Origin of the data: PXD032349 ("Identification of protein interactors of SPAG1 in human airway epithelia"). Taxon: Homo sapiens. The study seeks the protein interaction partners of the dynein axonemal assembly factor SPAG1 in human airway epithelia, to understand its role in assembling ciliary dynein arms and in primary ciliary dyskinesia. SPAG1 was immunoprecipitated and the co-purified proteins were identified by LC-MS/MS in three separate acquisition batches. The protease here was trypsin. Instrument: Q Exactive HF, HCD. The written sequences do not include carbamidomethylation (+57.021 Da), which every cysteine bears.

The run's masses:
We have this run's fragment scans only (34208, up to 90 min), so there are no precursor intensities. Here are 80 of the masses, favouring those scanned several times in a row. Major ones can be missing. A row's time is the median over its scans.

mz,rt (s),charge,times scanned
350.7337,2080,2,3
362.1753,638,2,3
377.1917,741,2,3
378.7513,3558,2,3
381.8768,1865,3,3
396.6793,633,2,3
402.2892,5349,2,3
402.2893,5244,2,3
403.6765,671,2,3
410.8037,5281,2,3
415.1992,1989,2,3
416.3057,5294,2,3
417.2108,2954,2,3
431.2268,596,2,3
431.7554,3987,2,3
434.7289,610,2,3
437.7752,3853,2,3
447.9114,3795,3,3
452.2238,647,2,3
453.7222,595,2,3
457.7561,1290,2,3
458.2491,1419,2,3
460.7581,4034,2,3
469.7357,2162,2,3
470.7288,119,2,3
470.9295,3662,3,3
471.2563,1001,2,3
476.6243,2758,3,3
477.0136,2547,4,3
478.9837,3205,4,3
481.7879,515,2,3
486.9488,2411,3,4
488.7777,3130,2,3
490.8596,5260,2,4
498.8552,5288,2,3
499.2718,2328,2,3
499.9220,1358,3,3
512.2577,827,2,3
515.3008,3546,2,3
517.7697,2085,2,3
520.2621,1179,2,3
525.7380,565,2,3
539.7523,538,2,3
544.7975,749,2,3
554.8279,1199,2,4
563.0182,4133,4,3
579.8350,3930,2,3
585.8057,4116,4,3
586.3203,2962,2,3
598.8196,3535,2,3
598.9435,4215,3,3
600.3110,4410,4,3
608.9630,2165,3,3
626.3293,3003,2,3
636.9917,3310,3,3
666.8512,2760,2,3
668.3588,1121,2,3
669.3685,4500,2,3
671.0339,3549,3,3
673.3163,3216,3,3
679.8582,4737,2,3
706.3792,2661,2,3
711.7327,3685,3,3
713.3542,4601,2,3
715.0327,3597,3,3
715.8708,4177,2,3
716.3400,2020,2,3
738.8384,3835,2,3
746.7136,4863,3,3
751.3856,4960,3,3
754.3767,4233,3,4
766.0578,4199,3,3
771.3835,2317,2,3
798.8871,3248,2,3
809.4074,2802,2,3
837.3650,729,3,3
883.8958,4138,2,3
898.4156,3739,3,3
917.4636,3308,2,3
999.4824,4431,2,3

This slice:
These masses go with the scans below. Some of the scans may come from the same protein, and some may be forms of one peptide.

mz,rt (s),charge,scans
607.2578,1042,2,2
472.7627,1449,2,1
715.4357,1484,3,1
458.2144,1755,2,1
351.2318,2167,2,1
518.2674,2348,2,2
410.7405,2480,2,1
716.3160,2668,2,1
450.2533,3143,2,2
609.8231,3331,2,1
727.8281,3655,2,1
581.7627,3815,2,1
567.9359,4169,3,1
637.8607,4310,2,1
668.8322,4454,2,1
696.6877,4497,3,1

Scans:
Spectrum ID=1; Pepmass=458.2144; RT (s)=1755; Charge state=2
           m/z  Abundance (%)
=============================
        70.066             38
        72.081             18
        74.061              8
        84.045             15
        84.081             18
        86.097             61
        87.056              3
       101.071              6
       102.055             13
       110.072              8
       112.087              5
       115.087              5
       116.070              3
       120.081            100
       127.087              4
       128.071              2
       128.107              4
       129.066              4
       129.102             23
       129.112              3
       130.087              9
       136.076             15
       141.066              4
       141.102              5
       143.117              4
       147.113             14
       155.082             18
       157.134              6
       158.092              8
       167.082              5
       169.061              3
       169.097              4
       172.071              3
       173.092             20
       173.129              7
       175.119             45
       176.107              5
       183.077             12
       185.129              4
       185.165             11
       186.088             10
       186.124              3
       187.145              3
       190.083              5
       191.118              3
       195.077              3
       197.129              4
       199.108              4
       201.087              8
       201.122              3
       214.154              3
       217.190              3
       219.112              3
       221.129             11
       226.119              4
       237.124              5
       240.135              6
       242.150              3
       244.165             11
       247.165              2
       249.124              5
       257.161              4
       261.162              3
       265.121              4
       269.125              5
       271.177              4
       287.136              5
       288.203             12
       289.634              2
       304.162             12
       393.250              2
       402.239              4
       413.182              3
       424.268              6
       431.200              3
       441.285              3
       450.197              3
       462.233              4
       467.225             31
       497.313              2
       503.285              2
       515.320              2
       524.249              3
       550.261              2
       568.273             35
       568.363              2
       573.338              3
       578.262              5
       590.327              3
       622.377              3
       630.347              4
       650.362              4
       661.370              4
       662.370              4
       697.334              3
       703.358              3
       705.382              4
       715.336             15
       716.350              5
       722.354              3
Ion assignments: 74.061 imm T, 84.045 imm E-H2O, 102.055 a1, 112.087 imm R-NH3, 120.081 imm F, 129.112 imm R, 136.076 imm Y, 158.092 y1-NH3, 173.092 a2, 175.119 y1, 183.077 b2-H2O, 201.087 b2, 287.136 y2-NH3, 304.162 y2, 450.197 y3-NH3, 467.225 y3, 550.261 y4-H2O, 568.273 y4, 697.334 y5-H2O, 715.336 y5
Proposed sequence: EAFTYER - 98%
From: Histo-blood group ABO system transferase (ABO, P16442)

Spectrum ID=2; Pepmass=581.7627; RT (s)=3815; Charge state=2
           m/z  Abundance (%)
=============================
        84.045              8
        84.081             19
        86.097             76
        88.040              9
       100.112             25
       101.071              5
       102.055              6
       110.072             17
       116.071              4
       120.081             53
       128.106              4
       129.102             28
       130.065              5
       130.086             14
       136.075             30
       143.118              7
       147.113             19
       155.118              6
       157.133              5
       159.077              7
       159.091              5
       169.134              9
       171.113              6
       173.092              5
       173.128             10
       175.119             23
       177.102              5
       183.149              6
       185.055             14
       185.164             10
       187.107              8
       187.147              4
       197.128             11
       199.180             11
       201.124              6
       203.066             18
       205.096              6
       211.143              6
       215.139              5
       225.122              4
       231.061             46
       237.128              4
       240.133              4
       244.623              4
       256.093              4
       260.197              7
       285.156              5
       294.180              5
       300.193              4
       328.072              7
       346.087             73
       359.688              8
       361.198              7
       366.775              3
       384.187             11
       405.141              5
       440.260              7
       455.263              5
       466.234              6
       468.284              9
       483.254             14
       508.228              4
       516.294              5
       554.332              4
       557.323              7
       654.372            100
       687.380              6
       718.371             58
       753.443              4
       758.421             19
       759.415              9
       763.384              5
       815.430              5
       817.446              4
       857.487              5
Ion assignments: 86.097 imm L/I, 88.040 a1, 159.091 imm W, 175.119 y1, 203.066 a2, 231.061 b2, 346.087 b3, 359.688 y5^2, 361.198 y2, 508.228 y3, 557.323 y4-CH4SO, 654.372 y5-CH4SO, 718.371 y5, 753.443 y6-CH4SO, 817.446 y6
Proposed sequence: DDDVPLM[+15.9949]WR - 99%
From: Bifunctional 3'-phosphoadenosine 5'-phosphosulfate synthase 1 (PAPSS1, O43252)

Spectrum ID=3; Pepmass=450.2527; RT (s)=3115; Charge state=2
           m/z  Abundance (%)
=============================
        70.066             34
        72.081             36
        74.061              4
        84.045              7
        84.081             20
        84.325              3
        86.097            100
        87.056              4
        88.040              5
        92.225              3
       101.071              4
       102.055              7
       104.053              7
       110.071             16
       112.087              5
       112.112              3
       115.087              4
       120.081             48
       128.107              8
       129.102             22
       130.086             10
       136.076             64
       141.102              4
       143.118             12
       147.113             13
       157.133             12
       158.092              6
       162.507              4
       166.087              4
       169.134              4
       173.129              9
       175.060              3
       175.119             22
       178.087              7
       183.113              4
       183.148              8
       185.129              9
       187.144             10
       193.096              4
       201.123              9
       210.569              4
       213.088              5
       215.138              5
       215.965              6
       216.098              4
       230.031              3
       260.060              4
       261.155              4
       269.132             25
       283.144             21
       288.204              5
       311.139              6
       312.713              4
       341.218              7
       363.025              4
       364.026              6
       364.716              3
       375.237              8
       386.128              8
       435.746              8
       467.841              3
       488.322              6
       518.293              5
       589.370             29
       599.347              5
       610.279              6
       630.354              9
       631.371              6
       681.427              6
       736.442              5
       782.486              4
Ion assignments: 72.081 imm V, 74.061 imm T, 86.097 imm L/I, 112.087 imm R-NH3, 120.081 imm F, 136.076 imm Y, 158.092 y1-NH3, 173.129 int VT-CO, 175.119 y1, 183.113 int VT-H2O, 187.144 int TL-CO, 201.123 int VT, 215.138 int TL, 283.144 a2, 311.139 b2, 375.237 y3, 488.322 y4, 589.370 y5, 736.442 y6
Proposed sequence: YFTLVTR - 98%
From: Gamma-aminobutyric acid receptor subunit pi (GABRP, O00591)

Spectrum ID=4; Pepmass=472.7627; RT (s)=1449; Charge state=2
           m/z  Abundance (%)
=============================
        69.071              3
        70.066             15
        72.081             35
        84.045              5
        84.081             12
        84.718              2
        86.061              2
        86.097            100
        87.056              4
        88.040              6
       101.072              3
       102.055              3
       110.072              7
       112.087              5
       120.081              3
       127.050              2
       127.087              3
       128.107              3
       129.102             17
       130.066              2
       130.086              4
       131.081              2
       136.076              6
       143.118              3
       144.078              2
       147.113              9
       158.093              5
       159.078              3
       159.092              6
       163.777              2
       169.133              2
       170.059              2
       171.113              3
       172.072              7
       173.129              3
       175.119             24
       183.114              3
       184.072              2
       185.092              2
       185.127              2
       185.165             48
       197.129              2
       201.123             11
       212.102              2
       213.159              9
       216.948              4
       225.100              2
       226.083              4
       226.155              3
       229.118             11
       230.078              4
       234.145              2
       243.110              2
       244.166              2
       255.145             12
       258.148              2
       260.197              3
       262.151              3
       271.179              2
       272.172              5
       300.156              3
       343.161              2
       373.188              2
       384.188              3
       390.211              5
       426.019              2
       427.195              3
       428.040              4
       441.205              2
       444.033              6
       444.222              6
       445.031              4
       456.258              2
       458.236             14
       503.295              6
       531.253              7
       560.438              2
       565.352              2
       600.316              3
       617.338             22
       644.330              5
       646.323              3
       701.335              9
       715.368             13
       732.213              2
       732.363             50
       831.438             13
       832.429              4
Ion assignments: 72.081 imm V, 84.045 imm Q-NH3, 86.097 imm L/I, 87.056 imm N, 88.040 imm D, 101.072 imm Q, 112.087 imm R-NH3, 158.093 y1-NH3, 175.119 y1, 185.165 a2, 213.159 b2, 230.078 int DN, 262.151 y2, 343.161 int DNL, 373.188 y3-NH3, 390.211 y3, 503.295 y4, 600.316 y5-NH3, 617.338 y5, 732.363 y6, 831.438 y7
Proposed sequence: IVDNLQSR - 99%
From: Phosphopantothenate--cysteine ligase (PPCS, Q9HAB8)

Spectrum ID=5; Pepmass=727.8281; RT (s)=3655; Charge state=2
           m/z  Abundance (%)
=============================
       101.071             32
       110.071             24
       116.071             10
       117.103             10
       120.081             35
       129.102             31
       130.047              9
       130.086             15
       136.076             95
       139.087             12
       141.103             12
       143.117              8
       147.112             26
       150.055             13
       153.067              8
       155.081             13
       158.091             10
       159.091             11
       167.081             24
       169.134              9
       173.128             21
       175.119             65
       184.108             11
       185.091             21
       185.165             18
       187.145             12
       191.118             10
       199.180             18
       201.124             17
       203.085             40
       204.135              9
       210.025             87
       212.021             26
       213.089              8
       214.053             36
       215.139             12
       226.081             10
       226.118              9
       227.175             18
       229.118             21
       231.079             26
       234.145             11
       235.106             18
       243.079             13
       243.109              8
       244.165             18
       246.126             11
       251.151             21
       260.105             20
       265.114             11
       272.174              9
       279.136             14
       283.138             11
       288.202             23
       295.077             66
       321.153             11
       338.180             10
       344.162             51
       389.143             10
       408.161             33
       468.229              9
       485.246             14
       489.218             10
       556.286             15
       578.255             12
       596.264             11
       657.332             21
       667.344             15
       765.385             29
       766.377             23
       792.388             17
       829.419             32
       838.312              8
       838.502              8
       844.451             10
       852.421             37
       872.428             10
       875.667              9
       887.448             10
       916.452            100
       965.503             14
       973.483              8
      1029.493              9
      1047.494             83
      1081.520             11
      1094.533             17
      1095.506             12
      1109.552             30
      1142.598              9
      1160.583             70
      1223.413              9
Ion assignments: 120.081 imm F, 136.076 imm Y, 158.091 y1-NH3, 175.119 y1, 231.079 b2-CH4SO, 295.077 b2, 321.153 y2-NH3, 338.180 y2, 344.162 b3-CH4SO, 408.161 b3, 468.229 y3-NH3, 485.246 y3, 556.286 y4, 657.332 y5, 829.419 y7, 916.452 y8, 1029.493 y9-H2O, 1047.494 y9, 1160.583 y10
Proposed sequence: M[+15.9949]M[+15.9949]LMSTATAFYR - 99%
From: Microsomal glutathione S-transferase 1 (MGST1, P10620)

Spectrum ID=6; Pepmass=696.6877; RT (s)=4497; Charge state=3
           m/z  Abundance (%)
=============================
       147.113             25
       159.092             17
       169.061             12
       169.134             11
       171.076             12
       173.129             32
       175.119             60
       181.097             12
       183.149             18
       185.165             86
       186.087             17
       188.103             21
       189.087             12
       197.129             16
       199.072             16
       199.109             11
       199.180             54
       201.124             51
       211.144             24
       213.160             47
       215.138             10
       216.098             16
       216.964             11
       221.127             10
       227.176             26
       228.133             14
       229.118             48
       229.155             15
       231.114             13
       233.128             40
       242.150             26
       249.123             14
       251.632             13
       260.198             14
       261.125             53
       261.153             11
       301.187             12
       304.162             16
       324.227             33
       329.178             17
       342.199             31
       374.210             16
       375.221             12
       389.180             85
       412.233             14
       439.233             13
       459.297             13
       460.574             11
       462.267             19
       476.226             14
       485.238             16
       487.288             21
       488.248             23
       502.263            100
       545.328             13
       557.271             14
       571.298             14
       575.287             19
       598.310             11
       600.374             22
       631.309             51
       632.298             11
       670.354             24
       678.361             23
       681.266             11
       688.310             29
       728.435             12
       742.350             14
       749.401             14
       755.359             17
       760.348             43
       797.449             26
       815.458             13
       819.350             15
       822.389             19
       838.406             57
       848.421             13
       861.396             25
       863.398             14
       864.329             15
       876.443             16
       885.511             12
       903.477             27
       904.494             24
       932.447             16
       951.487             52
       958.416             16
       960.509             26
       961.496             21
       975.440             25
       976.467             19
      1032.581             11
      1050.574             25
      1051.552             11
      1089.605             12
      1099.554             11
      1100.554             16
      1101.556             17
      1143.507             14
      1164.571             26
Ion assignments: 175.119 y1, 233.128 a2, 251.632 y4^2, 261.125 b2, 304.162 y2, 324.227 int PLL, 374.210 b3, 459.297 a4, 485.238 y4-NH3, 487.288 b4, 502.263 y4, 600.374 b5, 631.309 y5, 728.435 b6, 760.348 y6, 797.449 b7-H2O, 815.458 b7, 861.396 y7, 958.416 y8-NH3, 975.440 y8, 1143.507 y10-NH3
Proposed sequence: YPLLLQSIGQNTEEPTER - 90%
From: Rho guanine nucleotide exchange factor 1 (ARHGEF1, Q92888)

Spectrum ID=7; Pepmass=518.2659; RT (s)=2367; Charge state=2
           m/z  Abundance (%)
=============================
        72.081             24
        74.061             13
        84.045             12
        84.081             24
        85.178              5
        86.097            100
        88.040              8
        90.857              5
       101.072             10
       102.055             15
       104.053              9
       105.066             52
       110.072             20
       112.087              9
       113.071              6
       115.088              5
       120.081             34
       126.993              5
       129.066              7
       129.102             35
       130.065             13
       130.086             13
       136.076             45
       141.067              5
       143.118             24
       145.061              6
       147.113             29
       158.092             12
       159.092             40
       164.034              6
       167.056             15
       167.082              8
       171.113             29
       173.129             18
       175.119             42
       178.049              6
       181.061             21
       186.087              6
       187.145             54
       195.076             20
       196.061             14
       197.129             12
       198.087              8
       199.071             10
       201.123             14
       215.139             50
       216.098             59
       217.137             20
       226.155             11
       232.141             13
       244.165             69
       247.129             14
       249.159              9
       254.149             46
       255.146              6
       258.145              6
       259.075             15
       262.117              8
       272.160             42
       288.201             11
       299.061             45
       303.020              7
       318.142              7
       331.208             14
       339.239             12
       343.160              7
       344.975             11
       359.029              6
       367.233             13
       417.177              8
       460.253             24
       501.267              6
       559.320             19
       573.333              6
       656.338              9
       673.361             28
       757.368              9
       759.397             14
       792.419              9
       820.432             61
Ion assignments: 72.081 imm V, 84.045 imm E-H2O, 101.072 imm Q, 102.055 imm E, 112.087 imm R-NH3, 120.081 imm F, 158.092 y1-NH3, 175.119 y1, 198.087 b2-H2O, 199.071 b2-NH3, 216.098 b2, 232.141 y2, 331.208 y3, 343.160 int NVE, 460.253 y4, 559.320 y5, 656.338 y6-NH3, 673.361 y6, 820.432 y7
Proposed sequence: SQFNVEVGR - 99%
From: Gamma-aminobutyric acid receptor subunit pi (GABRP, O00591)

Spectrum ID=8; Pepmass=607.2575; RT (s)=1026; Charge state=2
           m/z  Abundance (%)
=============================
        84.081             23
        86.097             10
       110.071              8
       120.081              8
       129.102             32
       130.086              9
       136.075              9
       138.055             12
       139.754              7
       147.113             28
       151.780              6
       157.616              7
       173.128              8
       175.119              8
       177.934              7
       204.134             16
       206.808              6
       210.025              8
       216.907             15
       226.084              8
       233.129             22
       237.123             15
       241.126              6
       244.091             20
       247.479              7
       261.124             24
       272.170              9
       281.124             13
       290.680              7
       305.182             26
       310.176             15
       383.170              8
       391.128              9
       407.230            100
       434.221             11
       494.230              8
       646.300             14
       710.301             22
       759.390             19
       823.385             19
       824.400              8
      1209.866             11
Ion assignments: 84.081 imm K-NH3, 86.097 imm L/I, 129.102 y1-H2O, 130.086 y1-NH3, 147.113 y1, 204.134 y2, 226.084 b3-H2O, 244.091 b3, 305.182 y3, 391.128 b4, 434.221 y4, 646.300 y6-CH4SO, 710.301 y6, 759.390 y7-CH4SO, 823.385 y7
Proposed sequence: GDAM[+15.9949]IM[+15.9949]EETGK - 99%
From: Proliferation-associated protein 2G4 (PA2G4, Q9UQ80)

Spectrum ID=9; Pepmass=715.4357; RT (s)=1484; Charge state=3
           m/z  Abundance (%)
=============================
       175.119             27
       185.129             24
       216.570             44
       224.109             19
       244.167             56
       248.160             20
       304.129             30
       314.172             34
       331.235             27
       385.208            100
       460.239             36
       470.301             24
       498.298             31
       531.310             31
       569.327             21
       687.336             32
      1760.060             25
Ion assignments: -
Proposed sequence: no confident match

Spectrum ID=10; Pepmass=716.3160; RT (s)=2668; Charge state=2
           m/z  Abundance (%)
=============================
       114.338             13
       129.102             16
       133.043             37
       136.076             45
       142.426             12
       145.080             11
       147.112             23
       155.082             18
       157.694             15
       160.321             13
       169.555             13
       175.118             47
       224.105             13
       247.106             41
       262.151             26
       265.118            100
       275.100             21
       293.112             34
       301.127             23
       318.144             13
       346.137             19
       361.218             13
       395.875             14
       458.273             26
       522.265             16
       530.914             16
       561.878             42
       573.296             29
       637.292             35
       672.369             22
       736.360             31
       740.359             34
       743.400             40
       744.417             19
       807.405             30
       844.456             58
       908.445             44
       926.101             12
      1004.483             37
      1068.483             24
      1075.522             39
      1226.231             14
Ion assignments: 133.043 imm C(cam), 136.076 imm Y, 175.118 y1, 262.151 y2, 265.118 a2, 275.100 b2-H2O, 293.112 b2, 346.137 b3-H2O, 458.273 y4-CH4SO, 522.265 y4, 573.296 y5-CH4SO, 637.292 y5, 672.369 y6-CH4SO, 736.360 y6, 743.400 y7-CH4SO, 807.405 y7, 908.445 y8, 1004.483 y9-CH4SO, 1068.483 y9
Proposed sequence: EYACTAVDM[+15.9949]ISR - 99%
From: Glycerol-3-phosphate dehydrogenase, mitochondrial (GPD2, P43304)

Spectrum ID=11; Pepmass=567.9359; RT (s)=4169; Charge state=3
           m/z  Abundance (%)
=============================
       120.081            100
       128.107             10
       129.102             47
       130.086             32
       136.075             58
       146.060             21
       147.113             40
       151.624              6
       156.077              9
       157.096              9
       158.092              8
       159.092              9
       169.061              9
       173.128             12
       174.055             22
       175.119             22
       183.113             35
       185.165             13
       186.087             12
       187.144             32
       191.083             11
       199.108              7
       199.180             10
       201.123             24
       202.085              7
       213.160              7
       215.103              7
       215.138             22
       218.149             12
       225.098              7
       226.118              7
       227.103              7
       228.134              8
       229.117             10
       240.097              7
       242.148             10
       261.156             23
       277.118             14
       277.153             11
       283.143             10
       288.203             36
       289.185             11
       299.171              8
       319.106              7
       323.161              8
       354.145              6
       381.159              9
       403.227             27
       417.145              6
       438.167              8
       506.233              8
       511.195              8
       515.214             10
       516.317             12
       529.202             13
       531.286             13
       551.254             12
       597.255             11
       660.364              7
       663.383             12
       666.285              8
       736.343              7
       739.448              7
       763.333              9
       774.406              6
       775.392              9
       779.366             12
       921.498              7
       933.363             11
Ion assignments: -
Proposed sequence: unassigned

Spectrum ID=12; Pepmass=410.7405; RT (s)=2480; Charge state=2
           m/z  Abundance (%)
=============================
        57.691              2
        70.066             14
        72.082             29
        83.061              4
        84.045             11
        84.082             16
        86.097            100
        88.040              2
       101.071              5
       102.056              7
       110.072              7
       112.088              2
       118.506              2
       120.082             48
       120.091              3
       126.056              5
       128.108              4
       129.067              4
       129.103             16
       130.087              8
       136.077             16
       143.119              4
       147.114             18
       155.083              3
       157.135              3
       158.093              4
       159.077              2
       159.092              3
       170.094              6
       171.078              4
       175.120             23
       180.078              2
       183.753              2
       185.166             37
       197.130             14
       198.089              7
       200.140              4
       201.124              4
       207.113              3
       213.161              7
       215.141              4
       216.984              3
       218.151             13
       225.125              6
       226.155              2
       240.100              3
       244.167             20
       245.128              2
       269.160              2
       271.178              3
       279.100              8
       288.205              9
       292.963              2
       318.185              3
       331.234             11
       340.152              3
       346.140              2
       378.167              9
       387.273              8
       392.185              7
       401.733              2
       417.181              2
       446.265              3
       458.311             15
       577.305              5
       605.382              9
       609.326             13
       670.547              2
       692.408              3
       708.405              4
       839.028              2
Ion assignments: 72.082 imm V, 84.045 imm Q-NH3, 86.097 imm L/I, 101.071 a1, 112.088 imm R-NH3, 120.082 imm F, 158.093 y1-NH3, 175.120 y1, 185.166 int VL-CO, 198.089 b2-H2O, 213.161 int VL, 271.178 y2-NH3, 288.205 y2, 318.185 int FAV, 346.140 b3-NH3, 387.273 y3, 401.733 prec-H2O^2, 417.181 b4-NH3, 458.311 y4, 605.382 y5, 692.408 y6
Proposed sequence: QSFAVLR - 90%
From: Protein phosphatase Slingshot homolog 3 (SSH3, Q8TE77)

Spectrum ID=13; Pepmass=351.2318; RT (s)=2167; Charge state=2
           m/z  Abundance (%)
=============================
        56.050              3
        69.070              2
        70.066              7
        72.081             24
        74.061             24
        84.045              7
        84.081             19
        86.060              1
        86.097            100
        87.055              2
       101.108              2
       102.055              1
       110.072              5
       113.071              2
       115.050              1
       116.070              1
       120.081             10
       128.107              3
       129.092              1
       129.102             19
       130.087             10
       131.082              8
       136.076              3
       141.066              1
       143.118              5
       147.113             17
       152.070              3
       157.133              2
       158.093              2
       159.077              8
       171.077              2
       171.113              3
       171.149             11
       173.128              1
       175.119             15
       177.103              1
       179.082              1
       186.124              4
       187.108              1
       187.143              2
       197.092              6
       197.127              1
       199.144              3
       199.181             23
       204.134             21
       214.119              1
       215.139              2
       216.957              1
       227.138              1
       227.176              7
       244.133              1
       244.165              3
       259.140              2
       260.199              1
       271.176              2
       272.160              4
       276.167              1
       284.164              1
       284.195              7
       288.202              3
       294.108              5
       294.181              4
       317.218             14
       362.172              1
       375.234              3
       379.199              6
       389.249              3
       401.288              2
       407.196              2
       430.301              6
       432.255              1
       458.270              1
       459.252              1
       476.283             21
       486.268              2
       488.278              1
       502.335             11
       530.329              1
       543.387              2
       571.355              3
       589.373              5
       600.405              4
Ion assignments: 74.061 a1, 84.081 imm K-NH3, 86.097 imm L/I, 101.108 imm K, 129.102 y1-H2O, 130.087 y1-NH3, 131.082 a2, 141.066 b2-H2O, 143.118 int GL-CO, 147.113 y1, 159.077 b2, 171.113 int GL, 186.124 y2-H2O, 187.108 y2-NH3, 199.181 int LI-CO, 204.134 y2, 227.176 int LI, 244.165 a3, 272.160 b3, 284.195 int GLI, 317.218 y3, 430.301 y4, 543.387 y5, 600.405 y6
Proposed sequence: TGLIIGK - 99%
From: Far upstream element-binding protein 1 (FUBP1, Q96AE4)

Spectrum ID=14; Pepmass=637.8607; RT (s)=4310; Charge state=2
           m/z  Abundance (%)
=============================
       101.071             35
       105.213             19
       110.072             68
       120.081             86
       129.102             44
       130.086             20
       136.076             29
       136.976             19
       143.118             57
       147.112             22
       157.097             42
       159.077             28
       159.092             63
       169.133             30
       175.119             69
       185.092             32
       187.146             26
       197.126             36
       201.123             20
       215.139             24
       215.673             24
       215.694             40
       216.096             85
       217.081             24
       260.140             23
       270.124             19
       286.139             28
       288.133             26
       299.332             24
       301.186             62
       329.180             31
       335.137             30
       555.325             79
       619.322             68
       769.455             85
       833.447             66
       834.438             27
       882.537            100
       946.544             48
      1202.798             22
Ion assignments: 159.077 b2, 175.119 y1, 216.096 b3, 301.186 a4, 329.180 b4, 555.325 y5-CH4SO, 619.322 y5, 769.455 y7-CH4SO, 833.447 y7, 882.537 y8-CH4SO, 946.544 y8
Proposed sequence: SAGILTLPIM[+15.9949]SR - 99%
From: Glycerophosphocholine phosphodiesterase GPCPD1 (GPCPD1, Q9NPB8)

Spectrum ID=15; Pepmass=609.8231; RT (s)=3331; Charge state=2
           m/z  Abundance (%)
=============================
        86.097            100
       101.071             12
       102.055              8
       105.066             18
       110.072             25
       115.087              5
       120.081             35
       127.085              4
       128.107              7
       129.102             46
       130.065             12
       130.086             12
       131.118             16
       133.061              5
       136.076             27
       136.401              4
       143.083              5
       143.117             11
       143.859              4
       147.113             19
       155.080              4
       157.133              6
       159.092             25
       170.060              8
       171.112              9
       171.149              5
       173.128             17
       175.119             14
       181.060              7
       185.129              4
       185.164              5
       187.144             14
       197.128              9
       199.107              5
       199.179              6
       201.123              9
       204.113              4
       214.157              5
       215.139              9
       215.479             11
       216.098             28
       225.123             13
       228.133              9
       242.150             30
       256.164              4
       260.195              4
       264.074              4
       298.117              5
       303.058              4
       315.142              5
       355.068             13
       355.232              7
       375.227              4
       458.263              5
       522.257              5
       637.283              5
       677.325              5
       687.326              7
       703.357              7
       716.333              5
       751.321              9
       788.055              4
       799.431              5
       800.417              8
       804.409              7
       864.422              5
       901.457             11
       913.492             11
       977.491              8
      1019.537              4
Ion assignments: 86.097 imm L/I, 101.071 imm Q, 129.102 y1-H2O, 130.086 y1-NH3, 147.113 y1, 214.157 a2, 225.123 b2-NH3, 242.150 b2, 355.232 b3, 375.227 y3, 522.257 y4, 637.283 y5, 687.326 y6-CH4SO, 751.321 y6, 864.422 y7, 913.492 y8-CH4SO, 977.491 y8
Proposed sequence: IQLINN[+0.9840]M[+15.9949]LDK - 95%; else IQLIN[+0.9840]NM[+15.9949]LDK - 5%
From: Phosphoglycerate kinase 1 (PGK1, P00558)

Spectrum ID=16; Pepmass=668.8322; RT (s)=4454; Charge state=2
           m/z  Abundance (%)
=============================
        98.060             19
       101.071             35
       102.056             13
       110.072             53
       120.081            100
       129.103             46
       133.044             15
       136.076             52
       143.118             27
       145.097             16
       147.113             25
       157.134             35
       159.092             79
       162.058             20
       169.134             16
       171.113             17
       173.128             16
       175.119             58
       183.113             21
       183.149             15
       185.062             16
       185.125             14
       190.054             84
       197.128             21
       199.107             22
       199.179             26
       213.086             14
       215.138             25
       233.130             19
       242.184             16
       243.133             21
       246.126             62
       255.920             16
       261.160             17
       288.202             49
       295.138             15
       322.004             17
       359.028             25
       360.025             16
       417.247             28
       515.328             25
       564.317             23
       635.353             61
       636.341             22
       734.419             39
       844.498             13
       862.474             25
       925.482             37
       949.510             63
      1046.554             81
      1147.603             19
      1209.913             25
Ion assignments: 101.071 imm Q, 102.056 imm E, 120.081 imm F, 162.058 a1, 175.119 y1, 190.054 b1, 288.202 y2, 417.247 y3, 564.317 y4, 635.353 y5, 734.419 y6, 862.474 y7, 949.510 y8, 1046.554 y9, 1147.603 y10
Proposed sequence: [+42.0106]-M[+15.9949]TPSQVAFEIR - 99%
From: Glycerophosphocholine phosphodiesterase GPCPD1 (GPCPD1, Q9NPB8)

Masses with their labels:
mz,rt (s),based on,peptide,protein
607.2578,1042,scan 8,GDAM[+15.9949]IM[+15.9949]EETGK,PA2G4
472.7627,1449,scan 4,IVDNLQSR,PPCS
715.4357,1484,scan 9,unknown,-
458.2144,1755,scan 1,EAFTYER,ABO
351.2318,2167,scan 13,TGLIIGK,FUBP1
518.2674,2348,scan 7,SQFNVEVGR,GABRP
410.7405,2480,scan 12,QSFAVLR,SSH3
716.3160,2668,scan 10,EYACTAVDM[+15.9949]ISR,GPD2
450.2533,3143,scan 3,YFTLVTR,GABRP
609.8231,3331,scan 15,IQLINN[+0.9840]M[+15.9949]LDK (site uncertain),PGK1
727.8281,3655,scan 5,M[+15.9949]M[+15.9949]LMSTATAFYR,MGST1
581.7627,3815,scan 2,DDDVPLM[+15.9949]WR,PAPSS1
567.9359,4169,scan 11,unknown,-
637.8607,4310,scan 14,SAGILTLPIM[+15.9949]SR,GPCPD1
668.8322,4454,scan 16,[+42.0106]-M[+15.9949]TPSQVAFEIR,GPCPD1
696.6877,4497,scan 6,YPLLLQSIGQNTEEPTER,ARHGEF1

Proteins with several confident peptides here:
- Scans 3 and 7: 2 peptides of Gamma-aminobutyric acid receptor subunit pi (GABRP, O00591). These scans cover residues 24-32 and 215-221 of its 440 residues.
- Scans 14 and 16: 2 peptides of Glycerophosphocholine phosphodiesterase GPCPD1 (GPCPD1, Q9NPB8). These scans cover residues 1-11 and 268-279 of its 672 residues.